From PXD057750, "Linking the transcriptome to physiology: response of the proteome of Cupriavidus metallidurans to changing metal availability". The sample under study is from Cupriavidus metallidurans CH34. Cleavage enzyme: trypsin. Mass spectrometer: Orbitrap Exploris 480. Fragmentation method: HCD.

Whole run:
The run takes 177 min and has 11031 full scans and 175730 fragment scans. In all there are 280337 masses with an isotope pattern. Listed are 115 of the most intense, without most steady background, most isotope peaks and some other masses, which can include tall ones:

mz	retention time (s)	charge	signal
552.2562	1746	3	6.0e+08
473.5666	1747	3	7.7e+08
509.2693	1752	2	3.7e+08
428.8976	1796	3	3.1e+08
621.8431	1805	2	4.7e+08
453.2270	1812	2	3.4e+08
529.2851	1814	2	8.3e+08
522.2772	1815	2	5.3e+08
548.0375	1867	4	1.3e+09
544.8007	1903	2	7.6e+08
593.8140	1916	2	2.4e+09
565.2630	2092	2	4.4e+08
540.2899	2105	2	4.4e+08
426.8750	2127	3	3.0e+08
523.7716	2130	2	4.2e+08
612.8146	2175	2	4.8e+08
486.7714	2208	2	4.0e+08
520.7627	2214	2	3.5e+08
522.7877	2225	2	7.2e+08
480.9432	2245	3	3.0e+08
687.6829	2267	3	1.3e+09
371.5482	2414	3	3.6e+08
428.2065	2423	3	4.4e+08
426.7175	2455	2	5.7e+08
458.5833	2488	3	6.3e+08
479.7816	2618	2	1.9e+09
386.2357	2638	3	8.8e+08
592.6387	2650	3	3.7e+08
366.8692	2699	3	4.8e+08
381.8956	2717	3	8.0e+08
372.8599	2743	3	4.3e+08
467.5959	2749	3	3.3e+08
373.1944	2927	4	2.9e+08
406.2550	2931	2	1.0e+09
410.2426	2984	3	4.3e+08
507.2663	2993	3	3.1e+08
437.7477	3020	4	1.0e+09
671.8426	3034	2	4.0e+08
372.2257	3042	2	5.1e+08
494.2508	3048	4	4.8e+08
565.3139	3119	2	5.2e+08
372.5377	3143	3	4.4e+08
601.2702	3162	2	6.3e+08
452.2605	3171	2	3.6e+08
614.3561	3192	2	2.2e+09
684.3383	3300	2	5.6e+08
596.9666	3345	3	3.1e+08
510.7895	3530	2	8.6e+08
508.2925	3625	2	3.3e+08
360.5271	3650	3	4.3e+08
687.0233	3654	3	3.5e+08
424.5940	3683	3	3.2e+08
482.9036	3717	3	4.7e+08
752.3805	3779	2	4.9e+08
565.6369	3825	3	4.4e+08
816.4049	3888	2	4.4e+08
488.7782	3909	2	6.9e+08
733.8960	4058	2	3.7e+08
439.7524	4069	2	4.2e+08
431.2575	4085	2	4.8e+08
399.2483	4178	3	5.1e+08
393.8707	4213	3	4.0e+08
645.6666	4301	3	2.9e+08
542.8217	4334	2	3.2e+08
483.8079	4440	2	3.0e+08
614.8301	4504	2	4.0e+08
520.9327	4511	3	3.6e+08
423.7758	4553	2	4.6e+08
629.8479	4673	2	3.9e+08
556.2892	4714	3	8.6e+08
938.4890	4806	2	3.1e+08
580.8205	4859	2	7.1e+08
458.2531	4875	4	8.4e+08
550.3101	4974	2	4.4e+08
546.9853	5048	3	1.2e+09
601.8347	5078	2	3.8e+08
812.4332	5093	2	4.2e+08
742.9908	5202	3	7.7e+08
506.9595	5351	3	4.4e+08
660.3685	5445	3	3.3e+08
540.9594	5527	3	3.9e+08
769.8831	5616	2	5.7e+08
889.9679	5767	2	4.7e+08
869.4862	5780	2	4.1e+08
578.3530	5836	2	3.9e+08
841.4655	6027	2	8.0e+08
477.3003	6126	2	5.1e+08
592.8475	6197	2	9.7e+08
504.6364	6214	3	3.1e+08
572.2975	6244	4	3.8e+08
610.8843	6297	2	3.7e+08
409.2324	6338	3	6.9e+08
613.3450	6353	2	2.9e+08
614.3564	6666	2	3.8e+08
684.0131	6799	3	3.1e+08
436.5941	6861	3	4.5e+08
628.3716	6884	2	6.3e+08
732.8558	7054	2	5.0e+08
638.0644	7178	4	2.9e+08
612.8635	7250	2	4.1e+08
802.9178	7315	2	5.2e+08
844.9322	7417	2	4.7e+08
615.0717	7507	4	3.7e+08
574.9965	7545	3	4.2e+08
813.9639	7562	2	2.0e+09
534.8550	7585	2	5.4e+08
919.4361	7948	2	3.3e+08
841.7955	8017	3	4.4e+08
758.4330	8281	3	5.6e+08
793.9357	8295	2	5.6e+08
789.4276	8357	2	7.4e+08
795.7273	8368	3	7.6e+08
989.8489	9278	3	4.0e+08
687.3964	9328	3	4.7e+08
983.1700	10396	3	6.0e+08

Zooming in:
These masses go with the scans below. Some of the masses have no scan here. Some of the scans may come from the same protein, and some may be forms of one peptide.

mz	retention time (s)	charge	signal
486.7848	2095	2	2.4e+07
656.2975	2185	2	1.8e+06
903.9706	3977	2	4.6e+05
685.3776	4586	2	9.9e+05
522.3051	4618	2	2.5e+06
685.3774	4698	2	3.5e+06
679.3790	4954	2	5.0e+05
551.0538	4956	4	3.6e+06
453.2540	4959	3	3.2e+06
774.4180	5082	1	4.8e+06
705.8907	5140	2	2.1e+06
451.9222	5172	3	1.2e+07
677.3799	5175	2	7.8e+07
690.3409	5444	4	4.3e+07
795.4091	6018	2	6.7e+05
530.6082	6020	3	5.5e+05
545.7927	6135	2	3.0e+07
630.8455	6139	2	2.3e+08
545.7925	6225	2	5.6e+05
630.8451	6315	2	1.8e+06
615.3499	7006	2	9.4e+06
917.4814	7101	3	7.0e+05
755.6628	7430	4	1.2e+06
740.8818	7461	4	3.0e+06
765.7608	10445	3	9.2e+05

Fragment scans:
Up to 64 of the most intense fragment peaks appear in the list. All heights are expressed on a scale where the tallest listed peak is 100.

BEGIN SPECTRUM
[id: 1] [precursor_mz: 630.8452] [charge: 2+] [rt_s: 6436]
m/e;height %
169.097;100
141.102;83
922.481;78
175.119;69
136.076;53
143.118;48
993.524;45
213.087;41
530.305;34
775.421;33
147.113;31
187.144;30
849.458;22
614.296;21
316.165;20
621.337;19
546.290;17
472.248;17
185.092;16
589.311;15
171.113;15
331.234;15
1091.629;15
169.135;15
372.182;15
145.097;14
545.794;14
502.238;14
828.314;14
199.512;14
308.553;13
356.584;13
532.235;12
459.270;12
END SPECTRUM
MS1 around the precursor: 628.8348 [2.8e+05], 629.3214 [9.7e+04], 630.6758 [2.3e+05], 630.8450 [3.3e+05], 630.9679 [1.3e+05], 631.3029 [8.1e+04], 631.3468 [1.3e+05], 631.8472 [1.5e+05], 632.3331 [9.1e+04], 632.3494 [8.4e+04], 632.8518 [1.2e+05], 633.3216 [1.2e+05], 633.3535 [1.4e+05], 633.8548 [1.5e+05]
Proposed peptides:
#1 GIPAFSVEEALK - very high, 99%
Annotation:
- 147.11: y1 +K
- 331.23: y3 +AL
- 775.42: y7
- 922.48: y8 +F
- 993.52: y9 +A
- 545.79: y10++ +P
- 171.11: b2 +GI
- 143.12: a2
- 316.17: int(PAF)

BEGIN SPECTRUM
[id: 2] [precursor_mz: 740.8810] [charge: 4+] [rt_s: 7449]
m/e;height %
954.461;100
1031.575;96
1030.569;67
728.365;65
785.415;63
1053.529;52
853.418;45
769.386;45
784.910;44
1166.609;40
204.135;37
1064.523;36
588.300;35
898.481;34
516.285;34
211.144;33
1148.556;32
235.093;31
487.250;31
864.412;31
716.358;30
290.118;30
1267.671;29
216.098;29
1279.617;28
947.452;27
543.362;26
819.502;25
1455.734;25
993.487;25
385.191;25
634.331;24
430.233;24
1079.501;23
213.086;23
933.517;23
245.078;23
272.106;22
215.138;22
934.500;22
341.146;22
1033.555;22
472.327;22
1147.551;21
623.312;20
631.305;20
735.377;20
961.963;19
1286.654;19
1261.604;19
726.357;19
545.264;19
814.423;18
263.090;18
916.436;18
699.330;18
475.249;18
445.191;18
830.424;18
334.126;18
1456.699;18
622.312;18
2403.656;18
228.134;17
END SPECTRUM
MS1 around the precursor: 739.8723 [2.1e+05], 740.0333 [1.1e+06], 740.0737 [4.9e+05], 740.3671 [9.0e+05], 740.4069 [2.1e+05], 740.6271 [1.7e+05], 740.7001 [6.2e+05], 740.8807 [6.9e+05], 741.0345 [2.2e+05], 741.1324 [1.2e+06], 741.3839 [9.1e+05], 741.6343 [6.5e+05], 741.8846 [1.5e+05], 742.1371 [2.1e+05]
Proposed peptides:
#1 SIDEVK[+57.0215]TYATNILGMTLVTHQTGPEGK - moderate, 70%
Annotation:
- 204.14: y2 +GK
- 430.23: y4 +PE
- 487.25: y5 +G
- 588.30: y6 +T
- 716.36: y7 +Q
- 853.42: y8 +H
- 954.46: y9 +T
- 1053.53: y10 +V
- 1166.61: y11 +L
- 1267.67: y12 +T
- 634.33: y12++
- 1455.73: y14 +GM
- 728.37: y14++
- 784.91: y15++ +L
- 898.48: y17++ +NI
- 445.19: b4
- 830.42: b7 +VK[+57.0215]T
- 993.49: b8 +Y
- 1064.52: b9 +A
- 1279.62: b11 +TN
- 699.33: y7-NH3
- 1147.55: b10-H2O
- 1148.56: b10-NH3
- 1261.60: b11-H2O
- 631.31: b11-H2O++
- 215.14: int(TL)
- 216.10: int(TN)
- 228.13: int(NI)
- 245.08: int(DE)
- 272.11: int(GMT-H2O)
- 290.12: int(GMT)
- 341.15: int(GPEG)
- 785.42: y15++ isotope

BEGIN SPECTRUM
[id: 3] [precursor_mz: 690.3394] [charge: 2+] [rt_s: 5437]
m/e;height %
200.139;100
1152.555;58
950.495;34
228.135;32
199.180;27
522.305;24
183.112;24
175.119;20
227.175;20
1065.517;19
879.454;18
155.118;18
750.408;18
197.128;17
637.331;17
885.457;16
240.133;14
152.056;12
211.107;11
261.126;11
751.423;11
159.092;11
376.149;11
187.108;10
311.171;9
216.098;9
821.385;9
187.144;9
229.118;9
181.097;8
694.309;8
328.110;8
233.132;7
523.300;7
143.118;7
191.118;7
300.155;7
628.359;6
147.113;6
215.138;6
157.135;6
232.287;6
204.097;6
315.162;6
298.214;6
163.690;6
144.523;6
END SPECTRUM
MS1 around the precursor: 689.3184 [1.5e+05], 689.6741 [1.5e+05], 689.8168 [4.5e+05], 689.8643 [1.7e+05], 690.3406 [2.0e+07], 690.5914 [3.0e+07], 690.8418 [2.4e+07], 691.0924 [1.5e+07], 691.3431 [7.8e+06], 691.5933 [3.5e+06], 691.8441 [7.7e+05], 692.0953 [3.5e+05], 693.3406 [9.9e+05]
Proposed peptides:
#1 NLSDAELDAYLR - high, 90%
Annotation:
- 175.12: y1 +R
- 522.31: y4 +AYL
- 637.33: y5 +D
- 750.41: y6 +L
- 879.45: y7 +E
- 950.50: y8 +A
- 1065.52: y9 +D
- 1152.56: y10 +S
- 228.14: b2 +NL
- 315.16: b3 +S
- 211.11: b2-NH3
- 200.14: a2
- 229.12: int(LD)
- 300.16: int(LDA)

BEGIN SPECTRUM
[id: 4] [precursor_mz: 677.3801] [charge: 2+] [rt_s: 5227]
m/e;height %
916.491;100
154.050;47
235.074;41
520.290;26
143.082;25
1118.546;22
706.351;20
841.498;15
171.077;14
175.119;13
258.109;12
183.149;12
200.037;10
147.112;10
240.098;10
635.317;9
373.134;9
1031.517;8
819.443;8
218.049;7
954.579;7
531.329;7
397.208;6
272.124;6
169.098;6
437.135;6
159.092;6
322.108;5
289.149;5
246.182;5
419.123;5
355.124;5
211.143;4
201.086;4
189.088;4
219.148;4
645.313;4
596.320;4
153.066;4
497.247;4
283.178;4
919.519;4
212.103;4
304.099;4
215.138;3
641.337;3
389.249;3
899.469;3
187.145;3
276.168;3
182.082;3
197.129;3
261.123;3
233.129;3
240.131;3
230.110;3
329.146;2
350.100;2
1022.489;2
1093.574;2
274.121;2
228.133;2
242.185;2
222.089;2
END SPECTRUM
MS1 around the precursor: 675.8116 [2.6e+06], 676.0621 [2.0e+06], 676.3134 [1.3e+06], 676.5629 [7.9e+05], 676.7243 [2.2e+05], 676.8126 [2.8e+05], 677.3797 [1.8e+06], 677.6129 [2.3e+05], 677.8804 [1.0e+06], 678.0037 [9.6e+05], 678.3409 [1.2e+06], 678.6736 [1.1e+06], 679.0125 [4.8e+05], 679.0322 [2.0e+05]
Proposed peptides:
#1 AAEQLGGPVWVVK - very high, 99%
Annotation:
- 147.11: y1 +K
- 246.18: y2 +V
- 531.33: y4 +WV
- 841.50: y8
- 954.58: y9 +L
- 143.08: b2 +AA
- 272.12: b3 +E
- 706.35: b8-H2O
- 159.09: imm(W)
Likely co-fragmented peptide: SM[+15.9949]SDPIADMLTR, charge 2, m/z 676.81; its peaks: y1 175.12, b2 235.07, y2 276.17, b3 322.11, y3 389.25, b4 437.14, y4 520.29, y5 635.32, y7 819.44, y8 916.49, y9 1031.52, y10 1118.55

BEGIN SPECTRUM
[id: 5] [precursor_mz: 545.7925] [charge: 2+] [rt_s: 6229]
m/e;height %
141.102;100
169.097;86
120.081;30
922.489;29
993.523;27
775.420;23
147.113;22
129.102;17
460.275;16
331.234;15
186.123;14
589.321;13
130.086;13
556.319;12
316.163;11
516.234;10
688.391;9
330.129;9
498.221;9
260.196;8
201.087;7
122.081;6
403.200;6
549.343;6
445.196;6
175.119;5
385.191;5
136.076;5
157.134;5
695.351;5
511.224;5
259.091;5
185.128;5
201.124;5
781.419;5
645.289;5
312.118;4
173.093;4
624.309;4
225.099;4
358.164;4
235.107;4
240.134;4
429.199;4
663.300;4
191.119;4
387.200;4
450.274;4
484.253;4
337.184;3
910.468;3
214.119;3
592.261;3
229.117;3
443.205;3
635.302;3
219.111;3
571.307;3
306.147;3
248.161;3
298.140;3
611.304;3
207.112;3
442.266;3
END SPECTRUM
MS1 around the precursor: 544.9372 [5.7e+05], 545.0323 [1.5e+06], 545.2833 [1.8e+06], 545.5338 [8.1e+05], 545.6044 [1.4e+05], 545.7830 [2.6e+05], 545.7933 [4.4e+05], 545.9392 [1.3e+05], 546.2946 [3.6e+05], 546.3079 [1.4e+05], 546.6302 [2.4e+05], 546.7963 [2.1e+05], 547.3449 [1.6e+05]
Against scan 1, the neutral mass is about 170.11 Da lighter. Recurring here: that scan's y1, y3, y7, y8 and y9.
Proposed peptides:
#1 PAFSVEEALK - very high, 99%
Annotation:
- 147.11: y1 +K
- 260.20: y2 +L
- 331.23: y3 +A
- 460.28: y4 +E
- 589.32: y5 +E
- 688.39: y6 +V
- 775.42: y7 +S
- 922.49: y8 +F
- 993.52: y9 +A
- 169.10: b2 +PA
- 316.16: b3 +F
- 403.20: b4 +S
- 129.10: y1-H2O
- 130.09: y1-NH3
- 442.27: y4-H2O
- 571.31: y5-H2O
- 385.19: b4-H2O
- 484.25: b5-H2O
- 141.10: a2
- 157.13: int(AL-CO)
- 173.09: int(EA-CO)
- 185.13: int(AL)
- 191.12: int(AF-CO)
- 201.09: int(EA)
- 201.12: int(VE-CO)
- 207.11: int(FS-CO)
- 219.11: int(AF)
- 229.12: int(VE)
- 235.11: int(FS)
- 259.09: int(EE)
- 306.15: int(AFS)
- 312.12: int(EEA-H2O)
- 330.13: int(EEA)
- 358.16: int(VEE)
- 429.20: int(VEEA)
- 445.20: int(SVEE)
- 120.08: imm(F)

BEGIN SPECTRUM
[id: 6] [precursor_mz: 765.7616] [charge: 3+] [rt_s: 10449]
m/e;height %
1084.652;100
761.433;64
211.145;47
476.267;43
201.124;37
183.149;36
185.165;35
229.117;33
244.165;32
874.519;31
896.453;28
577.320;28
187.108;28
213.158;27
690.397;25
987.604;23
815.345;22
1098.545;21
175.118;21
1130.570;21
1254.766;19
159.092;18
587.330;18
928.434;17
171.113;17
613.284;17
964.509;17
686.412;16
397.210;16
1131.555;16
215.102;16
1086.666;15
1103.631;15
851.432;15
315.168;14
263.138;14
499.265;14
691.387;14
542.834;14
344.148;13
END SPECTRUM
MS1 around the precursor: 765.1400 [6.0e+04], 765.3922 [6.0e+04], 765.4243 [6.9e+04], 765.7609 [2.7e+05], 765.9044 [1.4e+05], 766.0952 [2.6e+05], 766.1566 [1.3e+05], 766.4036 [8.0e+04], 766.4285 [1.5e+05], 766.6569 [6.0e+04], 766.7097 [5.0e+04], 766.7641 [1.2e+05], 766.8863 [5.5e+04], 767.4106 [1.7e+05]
Proposed peptides:
#1 VESDDPTALIGLPLIALTGMLR - very high, 99%
Annotation:
- 175.12: y1 +R
- 476.27: y4 +GML
- 577.32: y5 +T
- 690.40: y6 +L
- 761.43: y7 +A
- 874.52: y8 +I
- 987.60: y9 +L
- 1084.65: y10 +P
- 542.83: y10++
- 1254.77: y12 +GL
- 229.12: b2 +VE
- 815.35: b8
- 928.43: b9 +L
- 1098.55: b11 +IG
- 201.12: a2
- 171.11: int(IG)
- 183.15: int(LP-CO)
- 211.15: int(LP)

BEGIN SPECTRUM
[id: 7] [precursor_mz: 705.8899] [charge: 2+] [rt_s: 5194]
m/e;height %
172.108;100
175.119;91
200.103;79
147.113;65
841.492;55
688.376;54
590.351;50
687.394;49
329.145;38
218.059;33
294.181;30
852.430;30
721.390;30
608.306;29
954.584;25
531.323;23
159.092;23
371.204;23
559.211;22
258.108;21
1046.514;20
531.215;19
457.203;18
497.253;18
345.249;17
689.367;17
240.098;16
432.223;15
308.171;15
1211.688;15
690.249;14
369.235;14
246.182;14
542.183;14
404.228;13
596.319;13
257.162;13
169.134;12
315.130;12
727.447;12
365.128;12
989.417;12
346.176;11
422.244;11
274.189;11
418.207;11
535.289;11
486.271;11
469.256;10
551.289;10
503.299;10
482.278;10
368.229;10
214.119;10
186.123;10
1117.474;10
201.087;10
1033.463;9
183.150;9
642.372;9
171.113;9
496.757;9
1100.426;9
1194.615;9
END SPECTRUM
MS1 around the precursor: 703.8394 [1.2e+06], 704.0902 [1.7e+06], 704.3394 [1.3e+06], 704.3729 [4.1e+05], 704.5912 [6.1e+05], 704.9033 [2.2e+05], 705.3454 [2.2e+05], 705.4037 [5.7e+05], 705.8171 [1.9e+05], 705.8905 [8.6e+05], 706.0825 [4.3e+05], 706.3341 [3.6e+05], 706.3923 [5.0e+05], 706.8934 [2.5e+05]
Relative to scan 4, this peptide measures about 57.02 Da heavier. Shared peaks include that scan's y1, y2, y4, y8 and y9. Shifted by that mass: that scan's b2 to 200.10, b3 to 329.15.
Proposed peptides:
#1 [+57.0215]-AAEQLGGPVWVVK - moderate, 75%
Annotation:
- 147.11: y1 +K
- 246.18: y2 +V
- 345.25: y3 +V
- 531.32: y4 +W
- 727.45: y6 +PV
- 841.49: y8 +GG
- 954.58: y9 +L
- 1211.69: y11 +EQ
- 200.10: b2 +[+57.0215]-AA
- 329.15: b3 +E
- 457.20: b4 +Q
- 172.11: a2
- 482.28: int(PVWV)
- 159.09: imm(W)

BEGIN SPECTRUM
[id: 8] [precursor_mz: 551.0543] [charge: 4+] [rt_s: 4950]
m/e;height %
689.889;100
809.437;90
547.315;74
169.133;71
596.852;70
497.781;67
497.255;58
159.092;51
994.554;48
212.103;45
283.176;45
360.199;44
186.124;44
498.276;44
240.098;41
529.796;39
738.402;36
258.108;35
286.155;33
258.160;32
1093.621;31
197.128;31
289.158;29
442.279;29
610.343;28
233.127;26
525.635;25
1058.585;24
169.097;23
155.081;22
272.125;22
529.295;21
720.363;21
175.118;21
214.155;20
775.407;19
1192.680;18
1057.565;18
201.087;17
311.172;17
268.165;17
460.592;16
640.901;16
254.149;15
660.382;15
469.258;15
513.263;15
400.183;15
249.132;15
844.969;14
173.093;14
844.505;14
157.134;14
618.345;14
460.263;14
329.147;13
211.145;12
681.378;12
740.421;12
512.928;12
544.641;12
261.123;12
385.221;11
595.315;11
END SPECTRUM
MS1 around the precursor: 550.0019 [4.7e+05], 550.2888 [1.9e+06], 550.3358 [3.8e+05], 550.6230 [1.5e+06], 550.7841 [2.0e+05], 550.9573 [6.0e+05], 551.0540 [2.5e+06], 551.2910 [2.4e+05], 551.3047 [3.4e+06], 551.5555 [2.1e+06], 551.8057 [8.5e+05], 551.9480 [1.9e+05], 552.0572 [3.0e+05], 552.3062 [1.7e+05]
Relative to scan 4, the neutral mass is about 847.44 Da heavier. Recurring here: that scan's b3. Moved by the same mass: scan 4's y1 to 994.55 (y9 here), y2 to 1093.62 (y10 here).
Proposed peptides:
#1 AAEQLGGPVWVVK[+57.0215]AQIHAGGR - high, 90%
Annotation:
- 175.12: y1 +R
- 289.16: y3 +GG
- 360.20: y4 +A
- 497.26: y5 +H
- 249.13: y5++
- 610.34: y6 +I
- 738.40: y7 +Q
- 809.44: y8 +A
- 994.55: y9 +K[+57.0215]
- 497.78: y9++
- 1093.62: y10 +V
- 547.32: y10++
- 1192.68: y11 +V
- 596.85: y11++
- 689.89: y12++ +W
- 460.26: y12+++
- 525.64: y14+++ +PV
- 544.64: y15+++ +G
- 844.97: y16++ +G
- 272.13: b3 +AAE
- 400.18: b4 +Q
- 513.26: b5 +L
- 681.38: y12-NH3++
- 155.08: int(GP)
- 169.13: int(PV-CO)
- 173.09: int(AE-CO)
- 197.13: int(PV)
- 201.09: int(AE)
- 212.10: int(GGP)
- 240.10: int(EQ-H2O)
- 254.15: int(GPV)
- 258.11: int(EQ)
- 258.16: int(VW-CO)
- 286.16: int(VW)
- 311.17: int(GGPV)
- 329.15: int(AEQ)
- 385.22: int(VWV)
- 159.09: imm(W)

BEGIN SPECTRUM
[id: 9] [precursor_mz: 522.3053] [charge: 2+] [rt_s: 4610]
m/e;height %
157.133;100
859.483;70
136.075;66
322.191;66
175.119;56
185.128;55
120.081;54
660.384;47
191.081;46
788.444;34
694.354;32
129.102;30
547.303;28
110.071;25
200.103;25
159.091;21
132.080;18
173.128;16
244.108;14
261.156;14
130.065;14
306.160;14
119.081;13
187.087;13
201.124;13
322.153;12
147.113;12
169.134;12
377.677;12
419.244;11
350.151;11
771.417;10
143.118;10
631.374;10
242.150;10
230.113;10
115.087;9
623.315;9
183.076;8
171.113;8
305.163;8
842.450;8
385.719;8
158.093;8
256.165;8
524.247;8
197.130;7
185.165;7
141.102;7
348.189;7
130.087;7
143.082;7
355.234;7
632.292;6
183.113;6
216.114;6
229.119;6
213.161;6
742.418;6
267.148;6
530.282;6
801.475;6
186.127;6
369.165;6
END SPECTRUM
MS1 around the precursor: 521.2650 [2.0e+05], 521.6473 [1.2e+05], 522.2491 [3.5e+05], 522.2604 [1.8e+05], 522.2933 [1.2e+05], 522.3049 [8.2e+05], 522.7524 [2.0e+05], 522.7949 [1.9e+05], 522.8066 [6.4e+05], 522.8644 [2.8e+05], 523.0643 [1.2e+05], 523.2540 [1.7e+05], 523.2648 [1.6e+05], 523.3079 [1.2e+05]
Proposed peptides:
#1 ALAQLQLMR - very high, 99%
Annotation:
- 175.12: y1 +R
- 306.16: y2 +M
- 419.24: y3 +L
- 547.30: y4 +Q
- 660.38: y5 +L
- 788.44: y6 +Q
- 859.48: y7 +A
- 185.13: b2 +AL
- 256.17: b3 +A
- 158.09: y1-NH3
- 771.42: y6-NH3
- 842.45: y7-NH3
- 157.13: a2
- 355.23: int(LQL)

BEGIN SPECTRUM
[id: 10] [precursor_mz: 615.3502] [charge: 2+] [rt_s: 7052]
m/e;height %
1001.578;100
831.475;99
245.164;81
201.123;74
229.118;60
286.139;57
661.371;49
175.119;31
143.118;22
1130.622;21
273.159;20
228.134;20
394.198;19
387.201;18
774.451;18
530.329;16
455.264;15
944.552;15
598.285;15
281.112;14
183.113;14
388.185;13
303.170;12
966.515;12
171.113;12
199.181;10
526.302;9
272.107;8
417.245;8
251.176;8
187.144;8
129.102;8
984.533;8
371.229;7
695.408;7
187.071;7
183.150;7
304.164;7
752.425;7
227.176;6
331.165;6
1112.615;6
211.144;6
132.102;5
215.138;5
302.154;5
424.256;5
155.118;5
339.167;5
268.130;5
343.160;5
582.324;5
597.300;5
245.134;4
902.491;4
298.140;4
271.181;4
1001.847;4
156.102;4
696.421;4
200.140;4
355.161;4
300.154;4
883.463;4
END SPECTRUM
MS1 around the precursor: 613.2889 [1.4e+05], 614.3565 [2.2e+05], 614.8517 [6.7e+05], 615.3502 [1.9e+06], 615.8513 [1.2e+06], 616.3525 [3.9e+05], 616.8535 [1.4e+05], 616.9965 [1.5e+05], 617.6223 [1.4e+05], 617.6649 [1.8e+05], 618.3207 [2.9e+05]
Proposed peptides:
#1 VEGLGIMLLER - very high, 99%
Annotation:
- 175.12: y1 +R
- 304.16: y2 +E
- 417.25: y3 +L
- 530.33: y4 +L
- 661.37: y5 +M
- 774.45: y6 +I
- 831.48: y7 +G
- 944.55: y8 +L
- 1001.58: y9 +G
- 1130.62: y10 +E
- 229.12: b2 +VE
- 286.14: b3 +G
- 1112.62: y10-H2O
- 268.13: b3-H2O
- 201.12: a2
- 143.12: int(GL-CO)
- 171.11: int(GL)
- 187.07: int(EG)
- 199.18: int(LL-CO)
- 227.18: int(LL)
- 228.13: int(GLG)
- 245.13: int(IM)
- 300.15: int(EGL)
- 302.15: int(GIM)

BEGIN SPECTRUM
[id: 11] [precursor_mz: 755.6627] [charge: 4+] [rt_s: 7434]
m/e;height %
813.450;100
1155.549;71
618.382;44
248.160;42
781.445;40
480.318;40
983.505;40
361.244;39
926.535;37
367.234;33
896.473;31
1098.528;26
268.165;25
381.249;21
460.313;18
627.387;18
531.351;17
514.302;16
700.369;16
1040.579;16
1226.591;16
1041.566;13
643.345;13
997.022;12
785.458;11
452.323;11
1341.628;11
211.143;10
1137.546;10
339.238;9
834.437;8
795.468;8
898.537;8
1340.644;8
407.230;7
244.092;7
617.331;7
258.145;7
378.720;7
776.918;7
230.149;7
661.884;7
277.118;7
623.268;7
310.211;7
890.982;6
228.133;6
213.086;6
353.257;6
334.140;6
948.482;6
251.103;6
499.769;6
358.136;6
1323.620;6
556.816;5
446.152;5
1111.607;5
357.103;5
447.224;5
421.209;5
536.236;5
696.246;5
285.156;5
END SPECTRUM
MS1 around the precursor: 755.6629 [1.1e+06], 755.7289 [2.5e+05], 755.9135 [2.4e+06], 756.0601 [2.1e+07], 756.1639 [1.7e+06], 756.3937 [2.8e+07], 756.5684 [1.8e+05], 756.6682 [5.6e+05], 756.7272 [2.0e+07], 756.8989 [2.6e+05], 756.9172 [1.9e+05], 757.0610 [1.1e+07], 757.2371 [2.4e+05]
Proposed peptides:
#1 LRIPFEVATPDIDETPLAGERPAATALR - high, 90%
Annotation:
- 1041.57: y10
- 556.82: y11++ +A
- 661.88: y13++ +PL
- 776.92: y15++ +ET
- 834.44: y16++ +D
- 890.98: y17++ +I
- 948.48: y18++ +D
- 997.02: y19++ +P
- 480.32: b4
- 627.39: b5 +F
- 378.72: b6++ +E
- 926.54: b8 +VA
- 514.30: b9++ +T

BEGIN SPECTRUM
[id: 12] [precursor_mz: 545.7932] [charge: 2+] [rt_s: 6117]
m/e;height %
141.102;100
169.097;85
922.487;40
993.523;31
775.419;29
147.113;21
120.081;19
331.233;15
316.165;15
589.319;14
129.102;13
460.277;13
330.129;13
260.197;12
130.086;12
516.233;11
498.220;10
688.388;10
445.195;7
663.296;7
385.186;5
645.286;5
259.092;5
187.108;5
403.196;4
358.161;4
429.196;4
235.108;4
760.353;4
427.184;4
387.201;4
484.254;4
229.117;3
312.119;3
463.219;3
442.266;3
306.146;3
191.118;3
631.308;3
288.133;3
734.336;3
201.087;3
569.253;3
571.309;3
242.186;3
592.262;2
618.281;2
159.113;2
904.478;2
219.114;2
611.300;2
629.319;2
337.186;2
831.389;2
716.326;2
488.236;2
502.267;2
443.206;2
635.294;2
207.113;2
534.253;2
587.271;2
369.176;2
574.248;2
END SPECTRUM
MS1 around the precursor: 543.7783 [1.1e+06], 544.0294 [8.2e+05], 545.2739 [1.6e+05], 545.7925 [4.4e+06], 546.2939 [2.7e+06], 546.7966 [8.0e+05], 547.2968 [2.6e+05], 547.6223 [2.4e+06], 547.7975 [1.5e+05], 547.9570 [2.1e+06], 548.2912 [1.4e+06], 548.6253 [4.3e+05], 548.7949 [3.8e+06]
The same precursor as scan 5, but 2 min earlier. The peaks in common include that scan's y2, y3, y4, y5, y6, y7, y8 and y9.
Proposed peptides:
#1 PAFSVEEALK - very high, 99%
Annotation:
- 147.11: y1 +K
- 260.20: y2 +L
- 331.23: y3 +A
- 460.28: y4 +E
- 589.32: y5 +E
- 688.39: y6 +V
- 775.42: y7 +S
- 922.49: y8 +F
- 993.52: y9 +A
- 169.10: b2 +PA
- 316.17: b3 +F
- 403.20: b4 +S
- 502.27: b5 +V
- 631.31: b6 +E
- 760.35: b7 +E
- 831.39: b8 +A
- 129.10: y1-H2O
- 130.09: y1-NH3
- 242.19: y2-H2O
- 442.27: y4-H2O
- 571.31: y5-H2O
- 904.48: y8-H2O
- 385.19: b4-H2O
- 484.25: b5-H2O
- 141.10: a2
- 159.11: int(SV-CO)
- 187.11: int(SV)
- 191.12: int(AF-CO)
- 201.09: int(EA)
- 207.11: int(FS-CO)
- 219.11: int(AF)
- 229.12: int(VE)
- 235.11: int(FS)
- 259.09: int(EE)
- 288.13: int(AFS-H2O)
- 306.15: int(AFS)
- 312.12: int(EEA-H2O)
- 330.13: int(EEA)
- 358.16: int(VEE)
- 429.20: int(VEEA)
- 445.20: int(SVEE)
- 463.22: int(FSVE)
- 120.08: imm(F)

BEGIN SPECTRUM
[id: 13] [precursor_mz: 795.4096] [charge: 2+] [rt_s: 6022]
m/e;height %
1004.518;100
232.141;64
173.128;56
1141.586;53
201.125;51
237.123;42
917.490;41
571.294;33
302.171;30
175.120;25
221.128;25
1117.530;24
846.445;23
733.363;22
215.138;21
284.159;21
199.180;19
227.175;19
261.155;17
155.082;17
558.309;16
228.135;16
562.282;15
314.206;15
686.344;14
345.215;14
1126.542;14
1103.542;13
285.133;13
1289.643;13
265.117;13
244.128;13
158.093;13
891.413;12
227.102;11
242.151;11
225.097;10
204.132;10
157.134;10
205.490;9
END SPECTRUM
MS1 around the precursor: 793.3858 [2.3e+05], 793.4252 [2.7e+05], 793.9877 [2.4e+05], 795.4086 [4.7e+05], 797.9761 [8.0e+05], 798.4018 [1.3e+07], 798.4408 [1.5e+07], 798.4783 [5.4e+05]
Proposed peptides:
#1 TVTFHSALC[+57.0215]LLDGR - very high, 99%
Annotation:
- 175.12: y1 +R
- 232.14: y2 +G
- 733.36: y6
- 846.45: y7 +L
- 917.49: y8 +A
- 1004.52: y9 +S
- 1141.59: y10 +H
- 571.29: y10++
- 201.13: b2 +TV
- 302.17: b3 +T
- 158.09: y1-NH3
- 562.28: y10-H2O++
- 686.34: y12-H2O++
- 284.16: b3-H2O
- 173.13: a2
- 199.18: int(LL-CO)
- 225.10: int(HS)
- 227.18: int(LL)
- 285.13: int(FH)

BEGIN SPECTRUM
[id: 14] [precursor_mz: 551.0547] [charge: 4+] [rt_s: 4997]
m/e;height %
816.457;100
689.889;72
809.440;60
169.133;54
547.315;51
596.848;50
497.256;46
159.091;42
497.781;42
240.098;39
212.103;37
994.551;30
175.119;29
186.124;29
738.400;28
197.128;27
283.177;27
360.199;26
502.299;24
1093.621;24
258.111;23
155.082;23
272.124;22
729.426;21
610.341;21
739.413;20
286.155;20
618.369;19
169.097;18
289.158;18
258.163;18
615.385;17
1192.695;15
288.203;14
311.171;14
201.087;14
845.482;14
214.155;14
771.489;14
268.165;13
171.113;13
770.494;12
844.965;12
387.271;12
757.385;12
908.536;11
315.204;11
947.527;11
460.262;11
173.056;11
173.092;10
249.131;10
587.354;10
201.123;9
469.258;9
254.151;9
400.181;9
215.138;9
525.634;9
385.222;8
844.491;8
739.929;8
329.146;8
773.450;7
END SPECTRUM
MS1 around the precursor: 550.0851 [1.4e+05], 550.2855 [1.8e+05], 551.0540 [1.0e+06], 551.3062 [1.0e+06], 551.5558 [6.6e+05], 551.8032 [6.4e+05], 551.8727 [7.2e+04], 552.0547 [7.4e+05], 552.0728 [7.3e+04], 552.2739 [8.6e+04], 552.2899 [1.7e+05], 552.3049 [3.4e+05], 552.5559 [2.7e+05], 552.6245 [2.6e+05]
Same precursor as scan 8. Recurring here: scan 8's y10, y10++, y11, y11++, y12++, y12+++, y14+++ and y16++.
Proposed peptides:
#1 AAEQLGGPVWVVK[+57.0215]AQIHAGGR - high, 90%
Annotation:
- 175.12: y1 +R
- 289.16: y3 +GG
- 360.20: y4 +A
- 497.26: y5 +H
- 249.13: y5++
- 610.34: y6 +I
- 738.40: y7 +Q
- 809.44: y8 +A
- 994.55: y9 +K[+57.0215]
- 497.78: y9++
- 1093.62: y10 +V
- 547.32: y10++
- 1192.70: y11 +V
- 596.85: y11++
- 689.89: y12++ +W
- 460.26: y12+++
- 739.41: y13++ +V
- 525.63: y14+++ +P
- 816.46: y15++ +G
- 844.97: y16++ +G
- 272.12: b3 +AAE
- 400.18: b4 +Q
- 155.08: int(GP)
- 169.13: int(PV-CO)
- 171.11: int(LG)
- 173.09: int(AE-CO)
- 197.13: int(PV)
- 201.09: int(AE)
- 212.10: int(GGP)
- 254.15: int(GPV)
- 286.16: int(VW)
- 311.17: int(GGPV)
- 329.15: int(AEQ)
- 385.22: int(VWV)
- 159.09: imm(W)

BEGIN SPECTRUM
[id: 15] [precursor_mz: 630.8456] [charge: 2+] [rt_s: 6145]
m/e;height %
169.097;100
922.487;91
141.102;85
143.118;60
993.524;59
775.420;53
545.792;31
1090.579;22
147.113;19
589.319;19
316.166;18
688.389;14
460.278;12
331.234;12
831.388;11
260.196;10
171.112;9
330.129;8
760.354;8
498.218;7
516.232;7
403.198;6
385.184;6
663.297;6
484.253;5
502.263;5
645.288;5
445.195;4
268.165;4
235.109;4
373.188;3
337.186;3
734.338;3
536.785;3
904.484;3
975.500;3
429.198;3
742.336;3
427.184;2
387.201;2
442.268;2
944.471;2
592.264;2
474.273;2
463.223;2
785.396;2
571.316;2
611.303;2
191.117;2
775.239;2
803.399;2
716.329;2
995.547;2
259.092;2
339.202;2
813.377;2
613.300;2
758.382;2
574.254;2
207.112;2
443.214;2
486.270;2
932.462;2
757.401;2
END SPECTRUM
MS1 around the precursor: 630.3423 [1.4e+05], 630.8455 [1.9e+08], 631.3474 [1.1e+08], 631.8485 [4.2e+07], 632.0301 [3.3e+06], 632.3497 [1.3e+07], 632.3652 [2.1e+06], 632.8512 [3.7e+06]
Same precursor as scan 1, but 5 min earlier. The peaks in common include that scan's b2, y1, y3, y7, y8, y9 and y10++.
Proposed peptides:
#1 GIPAFSVEEALK - very high, 99%
Annotation:
- 147.11: y1 +K
- 260.20: y2 +L
- 331.23: y3 +A
- 460.28: y4 +E
- 589.32: y5 +E
- 688.39: y6 +V
- 775.42: y7 +S
- 922.49: y8 +F
- 993.52: y9 +A
- 1090.58: y10 +P
- 545.79: y10++
- 171.11: b2 +GI
- 268.17: b3 +P
- 339.20: b4 +A
- 486.27: b5 +F
- 442.27: y4-H2O
- 757.40: y7-H2O
- 904.48: y8-H2O
- 536.79: y10-H2O++
- 143.12: a2
- 141.10: int(PA-CO)
- 169.10: int(PA)
- 207.11: int(FS-CO)
- 235.11: int(FS)
- 259.09: int(EE)
- 316.17: int(PAF)
- 330.13: int(EEA)
- 403.20: int(PAFS)
- 429.20: int(VEEA)
- 443.21: int(EEAL)
- 445.20: int(SVEE)
- 502.26: int(PAFSV)

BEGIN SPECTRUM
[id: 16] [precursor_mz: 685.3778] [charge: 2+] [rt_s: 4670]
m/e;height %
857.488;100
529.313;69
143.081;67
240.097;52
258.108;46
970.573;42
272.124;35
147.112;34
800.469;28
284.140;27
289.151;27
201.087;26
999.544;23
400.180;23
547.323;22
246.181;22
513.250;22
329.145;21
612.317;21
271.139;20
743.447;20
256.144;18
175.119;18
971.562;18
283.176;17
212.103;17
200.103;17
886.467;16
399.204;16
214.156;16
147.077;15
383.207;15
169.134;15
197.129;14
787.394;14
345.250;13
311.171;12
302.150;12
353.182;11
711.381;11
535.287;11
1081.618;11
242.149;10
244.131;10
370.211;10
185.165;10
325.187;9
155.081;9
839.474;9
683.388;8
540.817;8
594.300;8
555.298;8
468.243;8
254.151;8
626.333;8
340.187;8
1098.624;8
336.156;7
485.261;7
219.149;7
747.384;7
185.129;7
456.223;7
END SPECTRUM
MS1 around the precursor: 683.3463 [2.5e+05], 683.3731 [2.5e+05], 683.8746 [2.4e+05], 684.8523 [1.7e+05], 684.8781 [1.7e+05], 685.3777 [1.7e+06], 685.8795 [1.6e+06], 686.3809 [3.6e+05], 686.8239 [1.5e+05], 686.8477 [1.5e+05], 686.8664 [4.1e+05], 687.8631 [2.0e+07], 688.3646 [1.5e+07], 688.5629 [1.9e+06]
Against scan 4, the neutral mass is about 16.00 Da heavier. Shared peaks include scan 4's b2, b3, y1 and y2. Shifted by that mass: scan 4's y4 to 547.32, y8 to 857.49, y9 to 970.57.
Proposed peptides:
#1 AAEQLGGPVW[+15.9949]VVK - moderate, 75%
Annotation:
- 147.11: y1 +K
- 246.18: y2 +V
- 345.25: y3 +V
- 547.32: y4 +W[+15.9949]
- 743.45: y6 +PV
- 800.47: y7 +G
- 857.49: y8 +G
- 970.57: y9 +L
- 1098.62: y10 +Q
- 143.08: b2 +AA
- 272.12: b3 +E
- 400.18: b4 +Q
- 529.31: y4-H2O
- 244.13: a3
- 212.10: int(GGP)
- 254.15: int(GPV)
- 311.17: int(GGPV)
- 325.19: int(LGGP)
- 329.15: int(AEQ)
- 399.20: int(PVW[+15.9949])
- 456.22: int(GPVW[+15.9949])

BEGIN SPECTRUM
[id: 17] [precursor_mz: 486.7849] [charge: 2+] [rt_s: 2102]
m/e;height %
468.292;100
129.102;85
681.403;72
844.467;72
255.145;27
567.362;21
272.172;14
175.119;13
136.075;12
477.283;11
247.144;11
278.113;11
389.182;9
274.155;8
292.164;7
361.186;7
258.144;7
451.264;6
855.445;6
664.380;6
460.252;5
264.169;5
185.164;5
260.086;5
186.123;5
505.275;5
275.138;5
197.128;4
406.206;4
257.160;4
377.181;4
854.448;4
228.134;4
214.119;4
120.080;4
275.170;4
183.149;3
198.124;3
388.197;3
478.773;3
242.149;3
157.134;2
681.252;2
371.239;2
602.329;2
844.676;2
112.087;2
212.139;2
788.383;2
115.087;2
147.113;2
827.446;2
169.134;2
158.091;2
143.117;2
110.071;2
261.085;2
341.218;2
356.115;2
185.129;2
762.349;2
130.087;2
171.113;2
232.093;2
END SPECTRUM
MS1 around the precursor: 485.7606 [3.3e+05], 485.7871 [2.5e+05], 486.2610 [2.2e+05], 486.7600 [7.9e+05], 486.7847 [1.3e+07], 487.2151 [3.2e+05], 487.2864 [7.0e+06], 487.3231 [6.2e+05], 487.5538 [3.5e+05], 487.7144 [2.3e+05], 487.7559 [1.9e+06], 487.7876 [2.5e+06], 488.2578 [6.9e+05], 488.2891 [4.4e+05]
Proposed peptides:
#1 KYNVPVPR - very high, 99%
Annotation:
- 175.12: y1 +R
- 272.17: y2 +P
- 371.24: y3 +V
- 468.29: y4 +P
- 567.36: y5 +V
- 681.40: y6 +N
- 844.47: y7 +Y
- 292.16: b2 +KY
- 406.21: b3 +N
- 505.28: b4 +V
- 602.33: b5 +P
- 158.09: y1-NH3
- 255.15: y2-NH3
- 451.26: y4-NH3
- 664.38: y6-NH3
- 827.45: y7-NH3
- 274.16: b2-H2O
- 275.14: b2-NH3
- 388.20: b3-H2O
- 389.18: b3-NH3
- 264.17: a2
- 477.28: a4
- 169.13: int(VP-CO)
- 186.12: int(NV-CO)
- 197.13: int(VP)
- 214.12: int(NV)
- 278.11: int(YN)
- 377.18: int(YNV)
- 112.09: imm(R-NH3)
- 136.08: imm(Y)

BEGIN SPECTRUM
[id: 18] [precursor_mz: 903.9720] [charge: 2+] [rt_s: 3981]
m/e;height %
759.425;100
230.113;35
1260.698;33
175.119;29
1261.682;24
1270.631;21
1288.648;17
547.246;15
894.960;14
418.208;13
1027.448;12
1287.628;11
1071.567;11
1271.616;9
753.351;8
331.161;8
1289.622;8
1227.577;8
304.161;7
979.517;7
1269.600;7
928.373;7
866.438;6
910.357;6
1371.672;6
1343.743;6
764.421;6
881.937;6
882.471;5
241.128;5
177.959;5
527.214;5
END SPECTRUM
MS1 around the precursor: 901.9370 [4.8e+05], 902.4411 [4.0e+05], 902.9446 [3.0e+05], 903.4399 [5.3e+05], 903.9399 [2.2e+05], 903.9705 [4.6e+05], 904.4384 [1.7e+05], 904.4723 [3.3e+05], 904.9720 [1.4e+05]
Proposed peptides:
#1 SSDTRPALILGSSSPYR - high, 90%
Annotation:
- 175.12: y1 +R
- 753.35: y7
- 866.44: y8 +L
- 979.52: y9 +I
- 1260.70: y12 +PAL
- 759.43: y14++ +TR
- 547.25: b5
- 418.21: y3-NH3
- 894.96: prec-H2O++

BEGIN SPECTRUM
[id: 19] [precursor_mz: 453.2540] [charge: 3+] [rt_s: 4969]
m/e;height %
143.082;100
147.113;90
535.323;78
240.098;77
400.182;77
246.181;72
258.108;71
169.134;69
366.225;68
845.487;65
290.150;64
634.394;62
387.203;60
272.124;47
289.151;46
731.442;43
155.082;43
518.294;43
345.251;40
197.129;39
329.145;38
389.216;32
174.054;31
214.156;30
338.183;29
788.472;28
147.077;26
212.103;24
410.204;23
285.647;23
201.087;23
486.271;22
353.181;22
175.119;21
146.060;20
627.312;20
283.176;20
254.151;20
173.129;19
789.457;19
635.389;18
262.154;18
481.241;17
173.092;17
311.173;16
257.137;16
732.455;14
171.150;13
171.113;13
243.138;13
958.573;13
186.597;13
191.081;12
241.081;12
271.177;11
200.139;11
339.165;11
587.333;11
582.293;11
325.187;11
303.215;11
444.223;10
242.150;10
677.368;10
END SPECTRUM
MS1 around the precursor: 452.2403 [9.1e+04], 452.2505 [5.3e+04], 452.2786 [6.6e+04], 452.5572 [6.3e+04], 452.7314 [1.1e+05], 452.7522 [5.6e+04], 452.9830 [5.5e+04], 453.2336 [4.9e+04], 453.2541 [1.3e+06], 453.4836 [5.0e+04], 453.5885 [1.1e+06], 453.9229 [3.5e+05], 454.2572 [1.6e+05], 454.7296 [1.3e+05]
Relative to scan 4, this peptide measures about 3.99 Da heavier. The peaks in common include scan 4's b2, b3, y1 and y2. Shifted by that mass: that scan's y4 to 535.32, y8 to 845.49, y9 to 958.57.
Proposed peptides:
#1 AAEQLGGPVW[+3.9949]VVK - high, 90%
Annotation:
- 147.11: y1 +K
- 246.18: y2 +V
- 345.25: y3 +V
- 173.13: y3++
- 535.32: y4 +W[+3.9949]
- 634.39: y5 +V
- 731.44: y6 +P
- 366.23: y6++
- 788.47: y7 +G
- 845.49: y8 +G
- 958.57: y9 +L
- 143.08: b2 +AA
- 272.12: b3 +E
- 400.18: b4 +Q
- 627.31: b7 +LGG
- 518.29: y4-NH3
- 155.08: int(GP)
- 169.13: int(PV-CO)
- 171.11: int(LG)
- 173.09: int(AE-CO)
- 197.13: int(PV)
- 201.09: int(AE)
- 212.10: int(GGP)
- 214.16: int(QL-CO)
- 240.10: int(EQ-H2O)
- 242.15: int(QL)
- 254.15: int(GPV)
- 258.11: int(EQ)
- 262.15: int(VW[+3.9949]-CO)
- 290.15: int(VW[+3.9949])
- 311.17: int(GGPV)
- 325.19: int(LGGP)
- 329.15: int(AEQ)
- 387.20: int(PVW[+3.9949])
- 389.22: int(VW[+3.9949]V)
- 444.22: int(GPVW[+3.9949])
- 486.27: int(PVW[+3.9949]V)

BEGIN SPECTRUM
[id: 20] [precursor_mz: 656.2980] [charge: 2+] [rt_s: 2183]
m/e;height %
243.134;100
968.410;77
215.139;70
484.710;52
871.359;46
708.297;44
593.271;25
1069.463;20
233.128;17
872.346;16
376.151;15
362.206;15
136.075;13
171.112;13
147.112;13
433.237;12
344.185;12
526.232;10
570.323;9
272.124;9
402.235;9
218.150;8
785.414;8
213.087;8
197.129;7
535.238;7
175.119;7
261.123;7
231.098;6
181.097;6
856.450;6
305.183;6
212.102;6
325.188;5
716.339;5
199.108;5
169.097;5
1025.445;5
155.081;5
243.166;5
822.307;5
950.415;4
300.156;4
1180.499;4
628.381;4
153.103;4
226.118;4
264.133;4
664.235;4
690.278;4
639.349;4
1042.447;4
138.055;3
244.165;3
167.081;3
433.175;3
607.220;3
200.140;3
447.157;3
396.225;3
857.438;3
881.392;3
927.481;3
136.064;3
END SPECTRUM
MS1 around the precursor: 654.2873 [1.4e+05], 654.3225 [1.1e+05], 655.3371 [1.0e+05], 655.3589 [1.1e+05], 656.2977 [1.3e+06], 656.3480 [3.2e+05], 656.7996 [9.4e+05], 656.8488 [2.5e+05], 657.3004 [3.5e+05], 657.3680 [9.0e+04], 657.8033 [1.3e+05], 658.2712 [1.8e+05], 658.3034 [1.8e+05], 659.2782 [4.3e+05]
Proposed peptides:
#1 LETPYDC[+57.0215]AGSAK - very high, 99%
Annotation:
- 147.11: y1 +K
- 218.15: y2 +A
- 305.18: y3 +S
- 362.21: y4 +G
- 433.24: y5 +A
- 593.27: y6 +C[+57.0215]
- 708.30: y7 +D
- 871.36: y8 +Y
- 968.41: y9 +P
- 484.71: y9++
- 1069.46: y10 +T
- 535.24: y10++
- 243.13: b2 +LE
- 344.19: b3 +T
- 200.14: y2-H2O
- 690.28: y7-H2O
- 950.42: y9-H2O
- 526.23: y10-H2O++
- 1180.50: y11-H2O
- 215.14: a2
- 171.11: int(TP-CO)
- 181.10: int(TP-H2O)
- 199.11: int(TP)
- 213.09: int(ET-H2O)
- 231.10: int(ET)
- 233.13: int(PY-CO)
- 261.12: int(PY)
- 376.15: int(PYD)
- 607.22: int(PYDC[+57.0215]A)
- 664.24: int(PYDC[+57.0215]AG)
- 136.08: imm(Y)

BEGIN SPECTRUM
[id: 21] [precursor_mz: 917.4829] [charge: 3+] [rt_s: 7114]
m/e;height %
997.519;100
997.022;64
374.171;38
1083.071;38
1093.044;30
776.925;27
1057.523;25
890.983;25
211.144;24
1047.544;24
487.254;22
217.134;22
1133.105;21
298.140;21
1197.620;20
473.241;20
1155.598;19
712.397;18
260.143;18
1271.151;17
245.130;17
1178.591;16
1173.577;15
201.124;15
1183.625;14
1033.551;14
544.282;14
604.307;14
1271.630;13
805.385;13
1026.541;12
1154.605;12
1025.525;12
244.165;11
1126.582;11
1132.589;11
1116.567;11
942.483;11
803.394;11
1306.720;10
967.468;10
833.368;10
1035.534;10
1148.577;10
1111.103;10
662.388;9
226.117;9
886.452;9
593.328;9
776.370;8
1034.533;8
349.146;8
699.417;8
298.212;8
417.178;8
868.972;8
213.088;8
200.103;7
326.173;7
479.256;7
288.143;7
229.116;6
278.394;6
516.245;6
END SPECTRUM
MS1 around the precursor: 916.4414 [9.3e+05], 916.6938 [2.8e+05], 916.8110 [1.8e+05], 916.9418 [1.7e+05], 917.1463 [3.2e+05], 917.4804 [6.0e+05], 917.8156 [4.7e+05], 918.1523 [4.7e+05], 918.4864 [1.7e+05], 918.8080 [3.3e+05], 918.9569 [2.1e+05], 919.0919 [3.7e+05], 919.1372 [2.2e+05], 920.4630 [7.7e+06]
Relative to scan 11, the neutral mass is about 269.19 Da lighter. Recurring here: that scan's y15++, y17++ and y19++.
Proposed peptides:
#1 IPFEVATPDIDETPLAGERPAATALR - high, 90%
Annotation:
- 699.42: y7
- 712.40: y14++
- 776.93: y15++ +E
- 890.98: y17++ +ID
- 997.02: y19++ +PD
- 1047.54: y20++ +T
- 1083.07: y21++ +A
- 1132.59: y22++ +V
- 211.14: b2 +IP
- 487.25: b4 +FE
- 326.17: int(PDI)
- 374.17: int(PFE)
- 473.24: int(PFEV)
- 997.52: y19++ isotope

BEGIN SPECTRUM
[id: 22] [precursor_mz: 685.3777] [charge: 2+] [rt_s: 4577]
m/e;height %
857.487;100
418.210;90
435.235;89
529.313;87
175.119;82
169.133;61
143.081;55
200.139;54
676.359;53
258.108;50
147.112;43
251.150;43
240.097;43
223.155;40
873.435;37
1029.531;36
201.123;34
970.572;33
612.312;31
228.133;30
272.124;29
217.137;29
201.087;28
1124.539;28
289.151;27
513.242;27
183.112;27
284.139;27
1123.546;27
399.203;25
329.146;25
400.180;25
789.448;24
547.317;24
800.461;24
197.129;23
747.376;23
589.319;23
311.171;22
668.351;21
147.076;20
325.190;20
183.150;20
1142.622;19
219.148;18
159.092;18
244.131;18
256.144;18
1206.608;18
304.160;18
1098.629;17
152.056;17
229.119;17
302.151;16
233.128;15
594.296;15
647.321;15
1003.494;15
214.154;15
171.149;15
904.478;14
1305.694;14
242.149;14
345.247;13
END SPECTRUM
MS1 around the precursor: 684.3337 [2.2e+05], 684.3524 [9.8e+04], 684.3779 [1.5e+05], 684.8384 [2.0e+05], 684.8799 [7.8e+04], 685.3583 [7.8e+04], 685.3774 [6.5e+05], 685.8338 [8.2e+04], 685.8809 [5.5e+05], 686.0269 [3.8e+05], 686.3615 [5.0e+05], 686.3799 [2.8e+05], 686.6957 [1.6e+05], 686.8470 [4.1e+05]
Against scan 4, the neutral mass is about 16.00 Da heavier. Recurring here: that scan's b2, b3 and y1. Shifted by that mass: scan 4's y4 to 547.32, y8 to 857.49, y9 to 970.57.
Proposed peptides:
#1 AAEQLGGPVW[+15.9949]VVK - moderate, 75%
Annotation:
- 147.11: y1 +K
- 345.25: y3 +VV
- 547.32: y4 +W[+15.9949]
- 800.46: y7 +GPV
- 857.49: y8 +G
- 970.57: y9 +L
- 1098.63: y10 +Q
- 143.08: b2 +AA
- 272.12: b3 +E
- 400.18: b4 +Q
- 529.31: y4-H2O
- 1206.61: b12-NH3
- 244.13: a3
- 228.13: int(LGG)
- 311.17: int(GGPV)
- 329.15: int(AEQ)
- 399.20: int(PVW[+15.9949])
- 159.09: imm(W)

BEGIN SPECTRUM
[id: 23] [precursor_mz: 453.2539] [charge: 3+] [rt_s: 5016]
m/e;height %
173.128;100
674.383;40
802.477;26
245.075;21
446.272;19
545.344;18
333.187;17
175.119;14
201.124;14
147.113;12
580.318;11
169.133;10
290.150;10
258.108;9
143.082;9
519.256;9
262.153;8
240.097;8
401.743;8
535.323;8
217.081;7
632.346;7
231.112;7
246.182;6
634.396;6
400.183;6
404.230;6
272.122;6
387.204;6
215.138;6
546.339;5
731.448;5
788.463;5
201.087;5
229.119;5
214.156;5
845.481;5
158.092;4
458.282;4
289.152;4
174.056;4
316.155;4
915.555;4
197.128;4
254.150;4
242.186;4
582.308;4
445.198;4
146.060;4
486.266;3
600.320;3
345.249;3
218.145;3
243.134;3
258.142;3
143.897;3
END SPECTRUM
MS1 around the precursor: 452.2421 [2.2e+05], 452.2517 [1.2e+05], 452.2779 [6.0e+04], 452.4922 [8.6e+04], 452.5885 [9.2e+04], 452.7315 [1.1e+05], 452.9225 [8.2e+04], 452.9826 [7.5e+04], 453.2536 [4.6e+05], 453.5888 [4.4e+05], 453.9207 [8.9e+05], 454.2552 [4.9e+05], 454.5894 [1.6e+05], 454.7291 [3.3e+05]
The same precursor as scan 19. Shared peaks include scan 19's y2, y3, y3++, y4, y5, y6, y7 and y8.
Proposed peptides:
#1 AAEQLGGPVW[+3.9949]VVK - high, 90%
Annotation:
- 147.11: y1 +K
- 246.18: y2 +V
- 345.25: y3 +V
- 173.13: y3++
- 535.32: y4 +W[+3.9949]
- 634.40: y5 +V
- 731.45: y6 +P
- 788.46: y7 +G
- 845.48: y8 +G
- 143.08: b2 +AA
- 272.12: b3 +E
- 400.18: b4 +Q
- 254.15: int(GPV)
- 387.20: int(PVW[+3.9949])

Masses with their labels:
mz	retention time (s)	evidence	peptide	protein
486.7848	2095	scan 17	KYNVPVPR	sucC
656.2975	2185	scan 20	LETPYDC[+57.0215]AGSAK	Rmet_2434
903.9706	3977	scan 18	SSDTRPALILGSSSPYR	Rmet_2434
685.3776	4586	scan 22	AAEQLGGPVW[+15.9949]VVK (uncertain)	sucC, if the peptide is right
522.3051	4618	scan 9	ALAQLQLMR	Rmet_2434
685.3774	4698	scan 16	AAEQLGGPVW[+15.9949]VVK (uncertain)	sucC, if the peptide is right
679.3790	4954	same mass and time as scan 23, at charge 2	AAEQLGGPVW[+3.9949]VVK	sucC
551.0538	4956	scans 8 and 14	AAEQLGGPVWVVK[+57.0215]AQIHAGGR	sucC
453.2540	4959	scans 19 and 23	AAEQLGGPVW[+3.9949]VVK	sucC
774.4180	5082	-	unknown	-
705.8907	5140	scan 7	[+57.0215]-AAEQLGGPVWVVK (uncertain)	sucC, if the peptide is right
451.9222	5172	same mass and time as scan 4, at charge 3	AAEQLGGPVWVVK	sucC
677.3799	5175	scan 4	AAEQLGGPVWVVK	sucC
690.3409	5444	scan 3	NLSDAELDAYLR	Rmet_2434
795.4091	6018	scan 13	TVTFHSALC[+57.0215]LLDGR	Rmet_2434
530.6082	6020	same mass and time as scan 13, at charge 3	TVTFHSALC[+57.0215]LLDGR	Rmet_2434
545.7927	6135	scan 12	PAFSVEEALK	sucC
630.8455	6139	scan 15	GIPAFSVEEALK	sucC
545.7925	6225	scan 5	PAFSVEEALK	sucC
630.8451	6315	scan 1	GIPAFSVEEALK	sucC
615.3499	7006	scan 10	VEGLGIMLLER	Rmet_2434
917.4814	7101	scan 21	IPFEVATPDIDETPLAGERPAATALR	Rmet_2434
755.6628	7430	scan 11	LRIPFEVATPDIDETPLAGERPAATALR	Rmet_2434
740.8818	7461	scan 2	SIDEVK[+57.0215]TYATNILGMTLVTHQTGPEGK (uncertain)	sucC, if the peptide is right
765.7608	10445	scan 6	VESDDPTALIGLPLIALTGMLR	Rmet_2434

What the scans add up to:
- Scans 1, 4, 5, 8, 12, 14, 15, 17, 19 and 23: 5 peptides of Succinate--CoA ligase [ADP-forming] subunit beta (sucC, Q1LR71). These scans cover residues 14-54 of its 388 residues. Scans 2, 7, 16 and 22 may belong here too.
- Scans 3, 6, 9, 10, 11, 13, 18, 20 and 21: 9 peptides of 7-methyl-GTP pyrophosphatase (Rmet_2434, Q1LKL5). These scans cover residues 2-18, 25-52, 93-101, 104-117 and 134-190 of its 199 residues.